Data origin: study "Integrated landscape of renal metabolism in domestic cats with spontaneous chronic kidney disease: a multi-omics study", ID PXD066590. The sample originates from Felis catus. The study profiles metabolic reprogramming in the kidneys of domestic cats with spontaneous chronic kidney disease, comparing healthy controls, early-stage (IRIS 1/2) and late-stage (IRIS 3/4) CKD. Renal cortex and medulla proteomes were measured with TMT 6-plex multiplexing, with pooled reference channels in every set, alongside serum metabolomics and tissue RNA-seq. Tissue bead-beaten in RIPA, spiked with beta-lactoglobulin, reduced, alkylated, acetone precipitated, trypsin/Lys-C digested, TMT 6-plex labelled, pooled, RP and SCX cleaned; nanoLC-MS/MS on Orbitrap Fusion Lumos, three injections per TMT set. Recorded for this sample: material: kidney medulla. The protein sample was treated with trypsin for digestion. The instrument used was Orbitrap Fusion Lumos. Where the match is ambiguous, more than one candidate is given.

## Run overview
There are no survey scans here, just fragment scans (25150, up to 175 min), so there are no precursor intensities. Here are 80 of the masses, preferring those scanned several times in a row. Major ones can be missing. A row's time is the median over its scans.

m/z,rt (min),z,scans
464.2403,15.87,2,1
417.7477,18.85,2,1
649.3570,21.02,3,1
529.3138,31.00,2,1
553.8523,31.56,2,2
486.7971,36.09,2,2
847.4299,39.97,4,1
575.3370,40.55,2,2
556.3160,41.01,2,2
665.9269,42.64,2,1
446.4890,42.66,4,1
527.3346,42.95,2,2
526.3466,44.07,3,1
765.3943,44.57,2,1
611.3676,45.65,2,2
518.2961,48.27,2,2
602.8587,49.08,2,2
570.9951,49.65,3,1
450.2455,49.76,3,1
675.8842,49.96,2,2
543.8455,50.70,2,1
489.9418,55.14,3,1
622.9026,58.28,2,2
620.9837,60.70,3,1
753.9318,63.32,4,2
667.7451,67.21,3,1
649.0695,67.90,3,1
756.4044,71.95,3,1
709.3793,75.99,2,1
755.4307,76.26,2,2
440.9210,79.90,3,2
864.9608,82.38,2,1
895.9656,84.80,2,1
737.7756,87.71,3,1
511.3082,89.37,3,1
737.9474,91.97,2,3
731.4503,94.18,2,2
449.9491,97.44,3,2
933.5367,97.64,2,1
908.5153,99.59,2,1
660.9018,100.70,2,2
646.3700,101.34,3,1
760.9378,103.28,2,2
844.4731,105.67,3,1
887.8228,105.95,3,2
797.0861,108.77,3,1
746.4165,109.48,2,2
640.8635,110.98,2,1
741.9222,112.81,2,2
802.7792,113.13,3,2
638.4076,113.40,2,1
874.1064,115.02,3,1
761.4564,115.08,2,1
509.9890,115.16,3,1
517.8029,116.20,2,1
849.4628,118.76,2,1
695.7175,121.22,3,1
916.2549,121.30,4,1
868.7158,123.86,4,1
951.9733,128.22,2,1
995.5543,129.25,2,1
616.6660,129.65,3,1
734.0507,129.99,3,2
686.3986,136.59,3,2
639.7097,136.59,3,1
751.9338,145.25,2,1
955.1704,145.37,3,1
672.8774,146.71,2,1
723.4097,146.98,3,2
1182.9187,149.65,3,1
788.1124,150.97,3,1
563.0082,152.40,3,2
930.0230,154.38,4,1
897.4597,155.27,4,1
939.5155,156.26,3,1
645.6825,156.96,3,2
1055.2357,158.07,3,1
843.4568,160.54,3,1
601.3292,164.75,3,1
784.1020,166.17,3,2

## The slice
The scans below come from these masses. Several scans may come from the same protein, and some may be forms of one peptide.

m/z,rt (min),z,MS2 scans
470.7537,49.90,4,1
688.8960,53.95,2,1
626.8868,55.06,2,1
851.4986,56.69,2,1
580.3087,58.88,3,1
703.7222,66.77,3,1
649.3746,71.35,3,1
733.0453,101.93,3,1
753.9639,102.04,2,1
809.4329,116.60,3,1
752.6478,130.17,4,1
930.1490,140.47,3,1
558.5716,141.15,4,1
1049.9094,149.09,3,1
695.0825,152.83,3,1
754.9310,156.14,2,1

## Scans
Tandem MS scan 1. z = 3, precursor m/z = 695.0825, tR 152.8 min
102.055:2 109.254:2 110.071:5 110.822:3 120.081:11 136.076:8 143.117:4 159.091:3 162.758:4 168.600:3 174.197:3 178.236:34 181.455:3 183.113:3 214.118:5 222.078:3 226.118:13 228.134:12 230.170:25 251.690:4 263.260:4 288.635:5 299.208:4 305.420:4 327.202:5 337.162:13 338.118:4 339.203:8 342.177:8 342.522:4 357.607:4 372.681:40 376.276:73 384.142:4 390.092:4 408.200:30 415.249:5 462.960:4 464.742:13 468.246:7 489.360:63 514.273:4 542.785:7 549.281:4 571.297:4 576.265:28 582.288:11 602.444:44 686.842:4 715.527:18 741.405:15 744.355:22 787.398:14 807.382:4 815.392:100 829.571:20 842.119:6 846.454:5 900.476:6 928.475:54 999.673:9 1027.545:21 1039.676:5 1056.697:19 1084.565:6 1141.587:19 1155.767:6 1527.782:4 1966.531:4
Proposed peptide: (tmt)-GEC(cam)PAAIVGGLNLLLK(tmt)
Assignment confidence: very strong, 99%
Protein: Fatty acid synthase (FASN, A0ABI7YDG3)
Annotation: 815.392 is b6 | 376.276 is y1 | 489.360 is y2 | 928.475 is b7 | 602.444 is y3 | 576.265 is b3 | 230.170 is intact tag | 744.355 is b5 | 1027.545 is b8 | 829.571 is y5 | 1141.587 is b10 | 1056.697 is y8 | 715.527 is y4 | 787.398 is a6 | 228.134 is internal LN | 999.673 is y7 | 342.177 is internal GGLN | 1155.767 is y9 | 1084.565 is b9 | 900.476 is a7 | 214.118 is internal VGG | 1039.676 is y8-NH3 | 327.202 is internal IVGG | 102.055 is imm. E

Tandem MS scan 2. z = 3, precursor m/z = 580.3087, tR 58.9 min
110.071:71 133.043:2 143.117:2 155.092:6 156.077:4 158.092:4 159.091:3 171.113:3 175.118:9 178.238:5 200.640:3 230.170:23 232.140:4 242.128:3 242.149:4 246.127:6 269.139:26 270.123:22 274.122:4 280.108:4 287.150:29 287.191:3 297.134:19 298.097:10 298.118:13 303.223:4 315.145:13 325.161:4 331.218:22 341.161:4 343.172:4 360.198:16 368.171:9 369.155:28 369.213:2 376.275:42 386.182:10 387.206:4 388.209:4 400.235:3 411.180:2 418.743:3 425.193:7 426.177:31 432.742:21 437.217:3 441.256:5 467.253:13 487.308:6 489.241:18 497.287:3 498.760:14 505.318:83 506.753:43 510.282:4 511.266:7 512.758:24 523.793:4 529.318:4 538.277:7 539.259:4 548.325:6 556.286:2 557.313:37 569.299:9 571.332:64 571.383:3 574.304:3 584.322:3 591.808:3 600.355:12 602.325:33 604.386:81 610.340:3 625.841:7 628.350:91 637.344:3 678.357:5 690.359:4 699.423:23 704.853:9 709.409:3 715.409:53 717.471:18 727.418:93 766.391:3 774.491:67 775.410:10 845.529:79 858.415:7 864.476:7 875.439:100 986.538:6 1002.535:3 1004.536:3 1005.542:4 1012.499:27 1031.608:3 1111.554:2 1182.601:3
Proposed peptide: (tmt)-TPEAVHC(cam)LLEQGR
Assignment confidence: very strong, 99%
Protein: Fatty acid synthase (FASN, A0ABI7YDG3)
Annotation: 875.439 is y7 | 727.418 is b5 | 628.350 is b4 | 110.071 is imm. H | 715.409 is y6 | 506.753 is y8^2+ | 557.313 is b3 | 602.325 is y5 | 1012.499 is y8 | 512.758 is b7^2+ | 699.423 is a5 | 230.170 is intact tag | 331.218 is b1 | 432.742 is b6^2+ | 489.241 is y4 | 360.198 is y3 | 600.355 is a4 | 298.097 is internal HC(cam) | 704.853 is y12^2+ | 175.118 is y1 | 569.299 is b8^2+ | 858.415 is y7-NH3 | 864.476 is b6 | 625.841 is b9^2+ | 246.127 is internal C(cam)L-CO | 274.122 is internal C(cam)L | 343.172 is y3-NH3 | 529.318 is a3 | 158.092 is y1-NH3 | 232.140 is y2 | 303.223 is a1 | 387.206 is internal C(cam)LL | 690.359 is b10^2+ | 574.304 is p-H2O^3+ | 171.113 is internal AV | 709.409 is b5-H2O | 437.217 is internal EAVH | 1182.601 is y10 | 591.808 is y10^2+ | 610.340 is b4-H2O | 143.117 is internal AV-CO | 133.043 is imm. C(cam) | 411.180 is internal HC(cam)L | 556.286 is y9^2+

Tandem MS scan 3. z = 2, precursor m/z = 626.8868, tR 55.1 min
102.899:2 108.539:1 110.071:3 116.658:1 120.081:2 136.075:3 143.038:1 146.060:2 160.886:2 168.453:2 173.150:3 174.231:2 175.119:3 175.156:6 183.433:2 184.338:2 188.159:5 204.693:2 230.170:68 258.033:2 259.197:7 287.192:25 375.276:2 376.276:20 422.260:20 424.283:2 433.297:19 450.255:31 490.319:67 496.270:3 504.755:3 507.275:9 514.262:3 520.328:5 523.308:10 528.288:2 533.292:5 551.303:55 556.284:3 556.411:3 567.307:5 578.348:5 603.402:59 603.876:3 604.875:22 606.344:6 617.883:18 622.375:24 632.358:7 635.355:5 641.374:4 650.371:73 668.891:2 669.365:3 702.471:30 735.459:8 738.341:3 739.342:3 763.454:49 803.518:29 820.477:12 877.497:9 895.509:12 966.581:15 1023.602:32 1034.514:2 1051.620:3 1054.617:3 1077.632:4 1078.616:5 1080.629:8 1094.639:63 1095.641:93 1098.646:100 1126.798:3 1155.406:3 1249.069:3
Proposed peptide: (tmt)-GYTVLGGK(tmt)
Assignment confidence: very strong, 99%
Protein: Fatty acid synthase (FASN, A0ABI7YDG3)
Annotation: 650.371 is b4 | 230.170 is intact tag | 490.319 is y3 | 603.402 is y4 | 551.303 is b3 | 763.454 is b5 | 450.255 is b2 | 702.471 is y5 | 803.518 is y6 | 287.192 is b1 | 622.375 is a4 | 422.260 is a2 | 376.276 is y1 | 433.297 is y2 | 617.883 is p-H2O^2+ | 966.581 is y7 | 820.477 is b6 | 523.308 is a3 | 877.497 is b7 | 735.459 is a5 | 632.358 is b4-H2O | 259.197 is a1 | 533.292 is b3-H2O | 136.075 is imm. Y

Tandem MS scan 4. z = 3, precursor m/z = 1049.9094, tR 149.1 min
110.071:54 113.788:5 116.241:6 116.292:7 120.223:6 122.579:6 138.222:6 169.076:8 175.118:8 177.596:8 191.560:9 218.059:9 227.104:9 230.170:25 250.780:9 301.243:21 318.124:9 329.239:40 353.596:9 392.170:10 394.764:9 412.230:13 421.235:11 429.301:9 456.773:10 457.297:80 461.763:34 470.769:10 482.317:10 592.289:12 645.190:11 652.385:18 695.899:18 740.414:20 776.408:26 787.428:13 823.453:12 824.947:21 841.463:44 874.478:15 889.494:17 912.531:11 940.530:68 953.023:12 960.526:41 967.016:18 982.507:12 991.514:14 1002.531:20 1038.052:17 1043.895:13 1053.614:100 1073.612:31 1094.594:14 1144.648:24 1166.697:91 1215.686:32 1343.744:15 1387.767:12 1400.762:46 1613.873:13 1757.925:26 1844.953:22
Proposed peptide: (tmt)-VQPGETVLIHSGSGGVGQAAIAIALSLGC(cam)R
Assignment confidence: very strong, 99%
Protein: Fatty acid synthase (FASN, A0ABI7YDG3)
Annotation: 1053.614 is b8 | 1166.697 is b9 | 457.297 is b2 | 940.530 is b7 | 110.071 is imm. H | 1400.762 is y14 | 841.463 is b6 | 960.526 is y9 | 329.239 is b1 | 1215.686 is y12 | 1073.612 is y10 | 776.408 is y7 | 1757.925 is y19 | 230.170 is intact tag | 1144.648 is y11 | 1844.953 is y20 | 301.243 is a1 | 824.947 is b15^2+ | 740.414 is b5 | 1002.531 is b19^2+ | 652.385 is b10^2+ | 695.899 is b11^2+ | 967.016 is b18^2+ | 889.494 is y8 | 1038.052 is b20^2+ | 1343.744 is y13 | 874.478 is b16^2+ | 991.514 is y21^2+ | 1094.594 is b21^2+ | 787.428 is b14-H2O^2+ | 1613.873 is y17 | 1043.895 is p-H2O^3+ | 823.453 is b6-H2O | 592.289 is y5 | 982.507 is y21-H2O^2+ | 912.531 is a7 | 392.170 is y3 | 218.059 is internal GC(cam) | 318.124 is y2-NH3 | 429.301 is a2 | 175.118 is y1

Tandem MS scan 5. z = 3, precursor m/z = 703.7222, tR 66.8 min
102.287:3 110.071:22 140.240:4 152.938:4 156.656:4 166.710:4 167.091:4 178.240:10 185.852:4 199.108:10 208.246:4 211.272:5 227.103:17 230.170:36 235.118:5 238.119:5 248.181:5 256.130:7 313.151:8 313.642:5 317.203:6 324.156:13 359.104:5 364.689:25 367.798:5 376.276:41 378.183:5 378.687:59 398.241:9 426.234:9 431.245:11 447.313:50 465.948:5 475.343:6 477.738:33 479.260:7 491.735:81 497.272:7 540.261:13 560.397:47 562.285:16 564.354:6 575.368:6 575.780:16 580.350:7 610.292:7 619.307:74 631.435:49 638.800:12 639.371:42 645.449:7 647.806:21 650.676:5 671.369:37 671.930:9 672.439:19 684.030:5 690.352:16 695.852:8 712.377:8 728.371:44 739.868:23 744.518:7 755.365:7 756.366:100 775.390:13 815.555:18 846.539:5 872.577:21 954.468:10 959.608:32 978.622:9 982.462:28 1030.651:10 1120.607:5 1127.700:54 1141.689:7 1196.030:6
Proposed peptide: (tmt)-SNMGHPEPASGLAALAK(tmt)
Assignment confidence: very strong, 98%
Protein: Fatty acid synthase (FASN, A0ABI7YDG3)
Annotation: 756.366 is b5 | 491.735 is b7^2+ | 619.307 is b4 | 378.687 is b5^2+ | 1127.700 is y10 | 447.313 is y2 | 631.435 is y4 | 560.397 is y3 | 728.371 is a5 | 376.276 is y1 | 230.170 is intact tag | 959.608 is y8 | 982.462 is b7 | 739.868 is b13^2+ | 110.071 is imm. H | 872.577 is y7 | 647.806 is b11^2+ | 815.555 is y6 | 227.103 is internal PE | 575.780 is b9^2+ | 562.285 is b3 | 540.261 is b8^2+ | 775.390 is b14^2+ | 324.156 is internal PEP | 638.800 is b11-H2O^2+ | 431.245 is b2 | 1030.651 is y9 | 954.468 is a7 | 199.108 is internal PE-CO | 426.234 is internal PASGL | 313.151 is internal PASG | 497.272 is internal PASGLA | 256.130 is internal PAS | 610.292 is b10-H2O^2+ | 317.203 is b1 | 564.354 is y10^2+ | 235.118 is internal HP | 238.119 is internal PAS-H2O

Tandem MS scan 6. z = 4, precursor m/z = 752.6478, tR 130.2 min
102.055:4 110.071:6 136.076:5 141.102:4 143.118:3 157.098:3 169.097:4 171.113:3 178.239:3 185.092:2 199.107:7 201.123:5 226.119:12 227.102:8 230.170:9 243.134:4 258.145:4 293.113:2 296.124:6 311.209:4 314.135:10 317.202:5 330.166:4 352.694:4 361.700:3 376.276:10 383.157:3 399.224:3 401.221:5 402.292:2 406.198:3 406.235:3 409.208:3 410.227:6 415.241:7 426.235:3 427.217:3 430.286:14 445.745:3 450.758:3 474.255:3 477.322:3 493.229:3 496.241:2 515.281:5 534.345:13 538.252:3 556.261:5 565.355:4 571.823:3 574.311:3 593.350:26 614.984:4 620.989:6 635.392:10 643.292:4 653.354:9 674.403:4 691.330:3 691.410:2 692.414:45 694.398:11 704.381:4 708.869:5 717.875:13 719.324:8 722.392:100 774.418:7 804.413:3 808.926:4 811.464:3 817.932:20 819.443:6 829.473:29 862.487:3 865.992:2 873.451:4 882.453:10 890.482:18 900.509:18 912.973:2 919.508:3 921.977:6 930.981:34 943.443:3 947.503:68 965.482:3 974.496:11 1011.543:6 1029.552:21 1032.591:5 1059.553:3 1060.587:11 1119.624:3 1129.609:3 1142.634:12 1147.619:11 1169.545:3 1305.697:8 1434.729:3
Proposed peptide: (tmt)-SLYEPAGLSPESLEYIEAHGTGTK(tmt)
Assignment confidence: very strong, 99%
Protein: Fatty acid synthase (FASN, A0ABI7YDG3)
Annotation: 722.392 is b4 | 947.503 is b7 | 692.414 is y5 | 930.981 is y15^2+ | 829.473 is y6 | 593.350 is b3 | 1029.552 is y8 | 817.932 is y13^2+ | 890.482 is b6 | 900.509 is y7 | 430.286 is b2 | 534.345 is y3 | 717.875 is y11^2+ | 226.119 is internal PAG | 1142.634 is y9 | 974.496 is y16^2+ | 1147.619 is b9 | 694.398 is a4 | 1060.587 is b8 | 314.135 is internal SPE | 635.392 is y4 | 882.453 is y14^2+ | 376.276 is y1 | 653.354 is y10^2+ | 230.170 is intact tag | 1305.697 is y10 | 227.102 is internal EP | 719.324 is internal PESLEY | 415.241 is y6^2+ | 199.107 is internal EP-CO | 774.418 is y12^2+ | 110.071 is imm. H | 620.989 is y15^3+ | 819.443 is b5 | 296.124 is internal SPE-H2O | 921.977 is y15-H2O^2+ | 1011.543 is y8-H2O | 556.261 is internal PESLE | 136.076 is imm. Y | 1032.591 is a8 | 201.123 is internal LS | 515.281 is y8^2+ | 708.869 is y11-H2O^2+ | 317.202 is b1 | 258.145 is internal GLS | 808.926 is y13-H2O^2+ | 674.403 is y5-H2O | 243.134 is internal LE | 873.451 is y14-H2O^2+ | 330.166 is internal ESL | 565.355 is a3 | 169.097 is internal PA | 141.102 is internal PA-CO | 102.055 is imm. E | 704.381 is b4-H2O | 426.235 is internal PAGLS | 1129.609 is b9-H2O | 571.823 is y9^2+ | 1059.553 is y18^2+ | 406.198 is internal LYE | 1119.624 is a9 | 427.217 is internal LSPE | 862.487 is a6 | 811.464 is y6-H2O | 143.118 is internal GL-CO | 406.235 is y6-H2O^2+ | 493.229 is internal SLEY | 919.508 is a7 | 450.758 is y7^2+ | 477.322 is y2 | 965.482 is y16-H2O^2+ | 157.098 is internal SP-CO | 171.113 is internal GL | 402.292 is a2 | 185.092 is internal SP | 293.113 is internal YE

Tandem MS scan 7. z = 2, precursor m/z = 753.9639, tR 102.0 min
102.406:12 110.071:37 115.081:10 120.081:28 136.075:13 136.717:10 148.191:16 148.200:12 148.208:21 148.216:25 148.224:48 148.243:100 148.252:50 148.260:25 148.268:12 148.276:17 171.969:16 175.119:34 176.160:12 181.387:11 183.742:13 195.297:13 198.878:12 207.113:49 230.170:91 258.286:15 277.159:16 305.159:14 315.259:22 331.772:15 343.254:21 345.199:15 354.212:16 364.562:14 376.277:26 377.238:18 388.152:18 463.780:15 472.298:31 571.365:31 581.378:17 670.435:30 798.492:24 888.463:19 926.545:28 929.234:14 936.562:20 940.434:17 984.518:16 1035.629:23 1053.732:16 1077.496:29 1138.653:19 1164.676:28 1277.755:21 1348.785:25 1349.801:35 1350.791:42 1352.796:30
Proposed peptide: (tmt)-LQ(deam)VVQQPLPVR
Assignment confidence: very strong, 99%
Protein: Fatty acid synthase (FASN, A0ABI7YDG3)
Annotation: 230.170 is intact tag | 175.119 is y1 | 472.298 is b2 | 571.365 is b3 | 670.435 is b4 | 1164.676 is y10 | 926.545 is b6 | 798.492 is b5 | 1035.629 is y9 | 315.259 is a1 | 343.254 is b1 | 936.562 is y8 | 581.378 is y5 | 354.212 is y3-NH3

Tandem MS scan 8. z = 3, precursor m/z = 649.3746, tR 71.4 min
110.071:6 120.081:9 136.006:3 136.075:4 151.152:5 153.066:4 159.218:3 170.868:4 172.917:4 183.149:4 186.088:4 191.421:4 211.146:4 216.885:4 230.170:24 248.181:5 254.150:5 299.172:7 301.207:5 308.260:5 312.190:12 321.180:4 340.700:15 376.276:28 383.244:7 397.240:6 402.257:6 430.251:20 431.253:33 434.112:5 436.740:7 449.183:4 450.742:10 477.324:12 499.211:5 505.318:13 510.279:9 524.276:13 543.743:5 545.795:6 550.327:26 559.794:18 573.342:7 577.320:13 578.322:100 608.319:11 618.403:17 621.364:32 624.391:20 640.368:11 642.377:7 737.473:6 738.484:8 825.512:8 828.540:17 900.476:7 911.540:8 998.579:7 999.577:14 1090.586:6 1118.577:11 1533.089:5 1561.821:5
Proposed peptide: (tmt)-RQQEQ(deam)FAPILEK(tmt)
Assignment confidence: weak, 55%
Not ruled out: (tmt)-RQ(deam)QEQFAPILEK(tmt) (very weak, 25%); (tmt)-RQQ(deam)EQFAPILEK(tmt) (very weak, 15%)
Protein: Fatty acid synthase (FASN, A0ABI7YDG3)
Annotation for the first candidate: 376.276 is y1 | 230.170 is intact tag | 559.794 is b7^2+ | 618.403 is y3 | 828.540 is y5 | 505.318 is y2 | 524.276 is b6^2+ | 608.319 is b8^2+ | 1118.577 is b7 | 450.742 is b5^2+ | 120.081 is imm. F | 900.476 is b5 | 1090.586 is a7

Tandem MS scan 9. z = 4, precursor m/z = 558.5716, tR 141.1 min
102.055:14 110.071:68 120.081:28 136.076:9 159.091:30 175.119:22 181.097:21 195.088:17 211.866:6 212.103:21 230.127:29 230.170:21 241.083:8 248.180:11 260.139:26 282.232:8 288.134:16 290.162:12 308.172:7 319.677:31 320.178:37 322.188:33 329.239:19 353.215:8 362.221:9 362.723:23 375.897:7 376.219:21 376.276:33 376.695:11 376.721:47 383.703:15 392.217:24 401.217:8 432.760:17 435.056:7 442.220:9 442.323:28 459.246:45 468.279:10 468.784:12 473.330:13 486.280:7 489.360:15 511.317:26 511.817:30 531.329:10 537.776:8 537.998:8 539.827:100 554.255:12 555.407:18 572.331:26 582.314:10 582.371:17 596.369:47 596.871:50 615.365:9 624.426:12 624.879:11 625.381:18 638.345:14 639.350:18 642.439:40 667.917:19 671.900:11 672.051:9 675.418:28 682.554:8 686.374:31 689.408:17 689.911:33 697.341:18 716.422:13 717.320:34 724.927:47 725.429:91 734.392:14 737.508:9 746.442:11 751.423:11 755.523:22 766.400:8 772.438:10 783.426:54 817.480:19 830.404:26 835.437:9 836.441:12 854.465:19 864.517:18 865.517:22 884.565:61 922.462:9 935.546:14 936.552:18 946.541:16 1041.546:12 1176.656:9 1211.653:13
Proposed peptide: (tmt)-VLLSLEHGLWAPNLHFR
Assignment confidence: very strong, 99%
Protein: Fatty acid synthase (FASN, A0ABI7YDG3)
Annotation: 539.827 is b8^2+ | 110.071 is imm. H | 884.565 is b6 | 783.426 is y6 | 596.871 is b9^2+ isotope | 724.927 is b11^2+ | 596.369 is b9^2+ | 459.246 is y3 | 642.439 is b4 | 322.188 is y2 | 686.374 is y5 | 511.817 is b7^2+ isotope | 159.091 is imm. W | 230.127 is y3^2+ | 120.081 is imm. F | 442.323 is b2 | 511.317 is b7^2+ | 572.331 is y4 | 392.217 is y6^2+ | 175.119 is y1 | 755.523 is b5 | 212.103 is internal PN | 230.170 is intact tag | 854.465 is y7 | 329.239 is b1 | 555.407 is b3 | 195.088 is internal HG | 689.408 is b10^2+ | 946.541 is b15-H2O^2+ | 383.703 is y6-NH3^2+ | 102.055 is imm. E | 624.426 is b4-H2O | 442.220 is y3-NH3 | 737.508 is b5-H2O | 766.400 is y6-NH3 | 308.172 is internal HGL

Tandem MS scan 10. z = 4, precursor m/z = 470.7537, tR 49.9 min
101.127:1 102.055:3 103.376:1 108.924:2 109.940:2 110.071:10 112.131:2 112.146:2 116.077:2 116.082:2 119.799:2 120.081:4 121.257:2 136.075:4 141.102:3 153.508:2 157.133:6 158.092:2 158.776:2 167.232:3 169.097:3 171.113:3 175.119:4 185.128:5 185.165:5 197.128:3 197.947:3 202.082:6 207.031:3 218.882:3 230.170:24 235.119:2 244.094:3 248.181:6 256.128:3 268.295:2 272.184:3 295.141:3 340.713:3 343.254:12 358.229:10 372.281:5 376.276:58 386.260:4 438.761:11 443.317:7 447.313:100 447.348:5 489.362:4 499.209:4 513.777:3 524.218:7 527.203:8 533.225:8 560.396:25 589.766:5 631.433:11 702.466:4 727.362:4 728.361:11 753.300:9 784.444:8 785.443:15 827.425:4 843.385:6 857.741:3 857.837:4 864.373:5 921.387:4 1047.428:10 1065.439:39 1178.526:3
Relative to scan 5, the neutral mass is about 229.16 Da lighter. Shared peaks include that scan's y1, y2, y3 and y4. Shifted by that mass, divided by the ion's charge: that scan's b2 to 202.082, b5 to 527.203, b7 to 753.300, b11^2+ to 533.225.
Proposed peptide: SNMGHPEPASGLAALAK(tmt)
Assignment confidence: very strong, 99%
Protein: Fatty acid synthase (FASN, A0ABI7YDG3)
Annotation: 447.313 is y2 | 376.276 is y1 | 1065.439 is b11 | 560.396 is y3 | 230.170 is intact tag | 631.433 is y4 | 110.071 is imm. H | 1047.428 is b11-H2O | 753.300 is b7 | 527.203 is b5 | 533.225 is b11^2+ | 524.218 is b11-H2O^2+ | 157.133 is internal LA-CO | 202.082 is b2 | 185.128 is internal LA | 589.766 is b12^2+ | 921.387 is b9 | 499.209 is a5 | 702.466 is y5 | 141.102 is internal PA-CO | 1178.526 is b12 | 169.097 is internal PA | 102.055 is imm. E | 171.113 is internal GL | 256.128 is internal PAS | 235.119 is internal HP

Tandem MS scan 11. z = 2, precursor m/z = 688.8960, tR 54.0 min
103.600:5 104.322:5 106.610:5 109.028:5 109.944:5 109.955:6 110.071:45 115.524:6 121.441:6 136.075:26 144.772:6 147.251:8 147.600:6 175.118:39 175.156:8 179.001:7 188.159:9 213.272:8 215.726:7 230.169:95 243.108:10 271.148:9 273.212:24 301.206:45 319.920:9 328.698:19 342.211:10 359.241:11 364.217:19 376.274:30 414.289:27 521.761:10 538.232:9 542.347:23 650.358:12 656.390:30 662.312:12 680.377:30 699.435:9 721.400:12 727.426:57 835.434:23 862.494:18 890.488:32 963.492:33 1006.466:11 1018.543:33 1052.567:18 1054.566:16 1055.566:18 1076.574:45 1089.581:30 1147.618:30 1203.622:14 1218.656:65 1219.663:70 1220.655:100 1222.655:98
Proposed peptide: (tmt)-ALQNAYQAIR
Assignment confidence: very strong, 99%
Protein: Fatty acid synthase (FASN, A0ABI7YDG3)
Annotation: 230.169 is intact tag | 727.426 is b5 | 1076.574 is y9 | 301.206 is b1 | 175.118 is y1 | 1018.543 is b7 | 963.492 is y8 | 890.488 is b6 | 1089.581 is b8 | 680.377 is p-NH3^2+ | 656.390 is b4 | 414.289 is b2 | 136.075 is imm. Y | 273.212 is a1 | 542.347 is b3 | 835.434 is y7 | 862.494 is a6 | 650.358 is y5 | 721.400 is y6 | 359.241 is y3 | 342.211 is y3-NH3 | 699.435 is a5

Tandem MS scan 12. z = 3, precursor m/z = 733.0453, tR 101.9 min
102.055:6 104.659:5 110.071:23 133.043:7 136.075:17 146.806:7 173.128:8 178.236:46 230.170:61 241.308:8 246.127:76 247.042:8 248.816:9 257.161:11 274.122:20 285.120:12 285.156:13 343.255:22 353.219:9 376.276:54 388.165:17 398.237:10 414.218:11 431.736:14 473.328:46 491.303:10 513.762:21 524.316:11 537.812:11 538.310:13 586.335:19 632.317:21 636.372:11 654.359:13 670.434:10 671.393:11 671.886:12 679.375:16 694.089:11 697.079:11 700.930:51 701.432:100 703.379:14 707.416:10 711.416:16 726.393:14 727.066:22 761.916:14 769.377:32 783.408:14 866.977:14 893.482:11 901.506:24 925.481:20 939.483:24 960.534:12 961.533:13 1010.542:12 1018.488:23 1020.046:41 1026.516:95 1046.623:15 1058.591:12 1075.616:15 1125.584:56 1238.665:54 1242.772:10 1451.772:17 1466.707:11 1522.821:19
Proposed peptide: C(cam)LNSTVAGGVLVSGLHASMAPR
Assignment confidence: strong, 90%
Protein: Fatty acid synthase (FASN, A0ABI7YDG3)
Annotation: 1026.516 is y10 | 246.127 is a2 | 1125.584 is y11 | 1238.665 is y12 | 769.377 is y7 | 939.483 is y9 | 110.071 is imm. H | 632.317 is y6 | 513.762 is y10^2+ | 274.122 is b2 | 1522.821 is y16 | 1451.772 is y15 | 388.165 is b3 | 761.916 is y16^2+ | 783.408 is b16^2+ | 726.393 is y15^2+ | 285.156 is internal VAGG | 1010.542 is y21-NH3^2+ | 133.043 is a1

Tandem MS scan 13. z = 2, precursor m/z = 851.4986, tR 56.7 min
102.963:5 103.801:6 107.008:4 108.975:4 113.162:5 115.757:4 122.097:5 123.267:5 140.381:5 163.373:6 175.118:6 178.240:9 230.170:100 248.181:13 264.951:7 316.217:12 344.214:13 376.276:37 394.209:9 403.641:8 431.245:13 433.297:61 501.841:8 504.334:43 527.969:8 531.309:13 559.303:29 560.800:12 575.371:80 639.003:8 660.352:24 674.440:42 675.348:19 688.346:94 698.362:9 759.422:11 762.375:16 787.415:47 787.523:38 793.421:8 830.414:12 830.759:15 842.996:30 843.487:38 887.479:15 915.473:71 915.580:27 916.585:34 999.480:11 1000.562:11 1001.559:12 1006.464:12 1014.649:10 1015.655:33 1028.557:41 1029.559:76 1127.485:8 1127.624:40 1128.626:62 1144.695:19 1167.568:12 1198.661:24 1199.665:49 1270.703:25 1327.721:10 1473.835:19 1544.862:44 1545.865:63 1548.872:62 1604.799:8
Proposed peptide: (tmt)-GGSQEVQLVAAGK(tmt)
Assignment confidence: very strong, 99%
Protein: Fatty acid synthase (FASN, A0ABI7YDG3)
Annotation: 230.170 is intact tag | 688.346 is b5 | 575.371 is y4 | 915.473 is b7 | 433.297 is y2 | 787.415 is b6 | 504.334 is y3 | 674.440 is y5 | 1028.557 is b8 | 1127.624 is b9 | 787.523 is y6 | 376.276 is y1 | 559.303 is b4 | 915.580 is y7 | 1198.661 is b10 | 660.352 is a5 | 887.479 is a7 | 431.245 is b3 | 344.214 is b2 | 531.309 is a4 | 1001.559 is a8 isotope | 316.217 is a2 | 759.422 is a6 | 1000.562 is a8 | 1014.649 is y8

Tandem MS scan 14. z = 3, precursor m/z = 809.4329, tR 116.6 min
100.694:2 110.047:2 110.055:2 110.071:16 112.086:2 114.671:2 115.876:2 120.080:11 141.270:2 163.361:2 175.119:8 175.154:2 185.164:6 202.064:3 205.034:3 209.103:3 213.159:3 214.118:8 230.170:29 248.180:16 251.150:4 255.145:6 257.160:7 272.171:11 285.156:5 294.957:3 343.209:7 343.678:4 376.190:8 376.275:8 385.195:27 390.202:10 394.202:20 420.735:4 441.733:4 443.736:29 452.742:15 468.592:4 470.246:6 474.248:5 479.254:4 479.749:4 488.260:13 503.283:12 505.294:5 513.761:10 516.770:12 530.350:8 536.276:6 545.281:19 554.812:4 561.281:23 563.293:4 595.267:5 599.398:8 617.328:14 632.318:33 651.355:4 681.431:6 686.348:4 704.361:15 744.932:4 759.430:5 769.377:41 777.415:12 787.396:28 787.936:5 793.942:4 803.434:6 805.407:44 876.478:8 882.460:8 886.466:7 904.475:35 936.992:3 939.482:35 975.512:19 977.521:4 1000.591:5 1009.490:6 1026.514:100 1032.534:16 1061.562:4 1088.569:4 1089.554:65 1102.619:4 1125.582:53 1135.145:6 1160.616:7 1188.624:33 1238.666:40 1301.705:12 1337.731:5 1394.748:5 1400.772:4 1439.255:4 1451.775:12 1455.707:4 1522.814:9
Against scan 12, this peptide measures about 229.16 Da heavier. Recurring here: scan 12's y7, y9, y10, y10^2+, y11, y12, y15 and y16. Moved by the same mass: that scan's b2 to 503.283, b3 to 617.328.
Proposed peptide: (tmt)-C(cam)LNSTVAGGVLVSGLHASMAPR
Assignment confidence: very strong, 99%
Protein: Fatty acid synthase (FASN, A0ABI7YDG3)
Annotation: 1026.514 is y10 | 1089.554 is b9 | 1125.582 is y11 | 805.407 is b5 | 769.377 is y7 | 1238.666 is y12 | 904.475 is b6 | 939.482 is y9 | 632.318 is y6 | 1188.624 is b10 | 230.170 is intact tag | 787.396 is b5-H2O | 385.195 is y7^2+ | 561.281 is y5 | 975.512 is b7 | 110.071 is imm. H | 1032.534 is b8 | 704.361 is b4 | 617.328 is b3 | 503.283 is b2 | 1451.775 is y15 | 777.415 is a5 | 1301.705 is b11 | 272.171 is y2 | 513.761 is y10^2+ | 390.202 is b1 | 1522.814 is y16 | 882.460 is y8 | 376.190 is y7-H2O^2+ | 175.119 is y1 | 876.478 is a6 | 214.118 is internal GGV | 886.466 is b6-H2O | 343.209 is y3 | 255.145 is y2-NH3 | 803.434 is p-H2O^3+ | 470.246 is y9^2+ | 185.164 is internal VL-CO | 1009.490 is y10-NH3 | 474.248 is y4 | 1337.731 is y13 | 1394.748 is y14 | 285.156 is internal VAGG | 563.293 is y11^2+ | 251.150 is internal LH | 1061.562 is a9 | 686.348 is b4-H2O | 441.733 is y8^2+ | 1400.772 is b12 | 213.159 is internal VL | 209.103 is internal HA | 112.086 is imm. R-NH3

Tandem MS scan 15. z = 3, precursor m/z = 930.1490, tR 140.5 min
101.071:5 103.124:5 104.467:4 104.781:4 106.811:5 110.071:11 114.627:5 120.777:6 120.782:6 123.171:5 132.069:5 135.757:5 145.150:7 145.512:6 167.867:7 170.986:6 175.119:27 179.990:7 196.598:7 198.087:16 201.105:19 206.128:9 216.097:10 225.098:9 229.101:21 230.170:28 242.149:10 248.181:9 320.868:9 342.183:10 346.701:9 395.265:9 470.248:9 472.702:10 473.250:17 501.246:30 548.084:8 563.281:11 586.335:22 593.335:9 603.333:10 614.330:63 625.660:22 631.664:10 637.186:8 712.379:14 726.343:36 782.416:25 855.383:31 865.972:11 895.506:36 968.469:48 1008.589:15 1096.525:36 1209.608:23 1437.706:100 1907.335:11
Proposed peptide: LYSHIPALLNTQPMLQLEYTATDR
Assignment confidence: very strong, 99%
Protein: Fatty acid synthase (FASN, A0ABI7YDG3)
Annotation: 1437.706 is y12 | 614.330 is b5 | 968.469 is y8 | 895.506 is b8 | 1096.525 is y9 | 726.343 is y6 | 855.383 is y7 | 501.246 is b4 | 175.119 is y1 | 782.416 is b7 | 1209.608 is y10 | 586.335 is a5 | 229.101 is internal PM | 201.105 is internal PM-CO | 473.250 is a4 | 198.087 is internal NT-H2O | 1008.589 is b9 | 563.281 is y5 | 110.071 is imm. H | 216.097 is internal NT | 342.183 is internal PML | 603.333 is b11-H2O^2+ | 242.149 is internal LQ | 395.265 is internal IPAL | 225.098 is internal SH | 101.071 is imm. Q

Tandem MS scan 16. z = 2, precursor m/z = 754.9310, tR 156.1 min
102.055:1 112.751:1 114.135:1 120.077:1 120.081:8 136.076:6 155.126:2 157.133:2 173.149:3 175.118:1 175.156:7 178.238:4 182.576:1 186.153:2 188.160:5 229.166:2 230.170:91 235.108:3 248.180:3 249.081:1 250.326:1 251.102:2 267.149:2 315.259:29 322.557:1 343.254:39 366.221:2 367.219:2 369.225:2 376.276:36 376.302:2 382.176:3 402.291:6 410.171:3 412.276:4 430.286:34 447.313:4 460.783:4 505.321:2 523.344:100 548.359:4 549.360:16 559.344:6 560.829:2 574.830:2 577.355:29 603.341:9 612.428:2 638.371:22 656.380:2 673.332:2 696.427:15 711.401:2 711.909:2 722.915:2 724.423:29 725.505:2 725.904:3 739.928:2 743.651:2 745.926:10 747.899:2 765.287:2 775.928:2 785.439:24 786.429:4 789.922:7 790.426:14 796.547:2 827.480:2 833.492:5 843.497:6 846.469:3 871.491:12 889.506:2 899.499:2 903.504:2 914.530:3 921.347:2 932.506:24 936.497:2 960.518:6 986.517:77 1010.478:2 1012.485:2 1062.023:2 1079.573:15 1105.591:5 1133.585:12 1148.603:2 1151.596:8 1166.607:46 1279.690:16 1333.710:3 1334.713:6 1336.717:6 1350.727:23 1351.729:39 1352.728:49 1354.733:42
Proposed peptide: (tmt)-LSFFFDFK(tmt)
Assignment confidence: very strong, 99%
Protein: Fatty acid synthase (FASN, A0ABI7YDG3)
Annotation: 523.344 is y2 | 230.170 is intact tag | 986.517 is b6 | 1166.607 is y7 | 343.254 is b1 | 376.276 is y1 | 430.286 is b2 | 315.259 is a1 | 724.423 is b4 | 577.355 is b3 | 785.439 is y4 | 932.506 is y5 | 638.371 is y3 | 549.360 is a3 | 696.427 is a4 | 1079.573 is y6 | 1133.585 is b7 | 871.491 is b5 | 745.926 is p-H2O^2+ | 120.081 is imm. F | 559.344 is b3-H2O | 843.497 is a5 | 402.291 is a2 | 1105.591 is a7 | 412.276 is b2-H2O | 410.171 is internal FFD | 382.176 is internal SFF | 235.108 is internal SF | 1148.603 is y7-H2O

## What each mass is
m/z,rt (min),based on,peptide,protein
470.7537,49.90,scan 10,SNMGHPEPASGLAALAK(tmt),FASN
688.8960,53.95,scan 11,(tmt)-ALQNAYQAIR,FASN
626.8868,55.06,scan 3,(tmt)-GYTVLGGK(tmt),FASN
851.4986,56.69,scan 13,(tmt)-GGSQEVQLVAAGK(tmt),FASN
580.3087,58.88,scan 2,(tmt)-TPEAVHC(cam)LLEQGR,FASN
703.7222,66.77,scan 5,(tmt)-SNMGHPEPASGLAALAK(tmt),FASN
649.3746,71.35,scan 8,(tmt)-RQQEQ(deam)FAPILEK(tmt) (site uncertain),FASN
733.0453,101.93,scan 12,C(cam)LNSTVAGGVLVSGLHASMAPR,FASN
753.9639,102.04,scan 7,(tmt)-LQ(deam)VVQQPLPVR,FASN
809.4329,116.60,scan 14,(tmt)-C(cam)LNSTVAGGVLVSGLHASMAPR,FASN
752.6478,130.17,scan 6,(tmt)-SLYEPAGLSPESLEYIEAHGTGTK(tmt),FASN
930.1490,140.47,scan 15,LYSHIPALLNTQPMLQLEYTATDR,FASN
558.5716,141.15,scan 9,(tmt)-VLLSLEHGLWAPNLHFR,FASN
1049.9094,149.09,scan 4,(tmt)-VQPGETVLIHSGSGGVGQAAIAIALSLGC(cam)R,FASN
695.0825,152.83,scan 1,(tmt)-GEC(cam)PAAIVGGLNLLLK(tmt),FASN
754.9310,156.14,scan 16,(tmt)-LSFFFDFK(tmt),FASN

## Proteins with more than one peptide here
- Scans 1, 2, 3, 4, 5, 6, 7, 8, 9, 10, 11, 12, 13, 14, 15 and 16: 14 peptides of Fatty acid synthase (FASN, A0ABI7YDG3). These scans cover residues 297-304, 320-329, 331-346, 428-451, 480-513, 527-537, 583-595, 622-642, 1238-1271, 1407-1430 and 1820-1849 of its 2668 residues.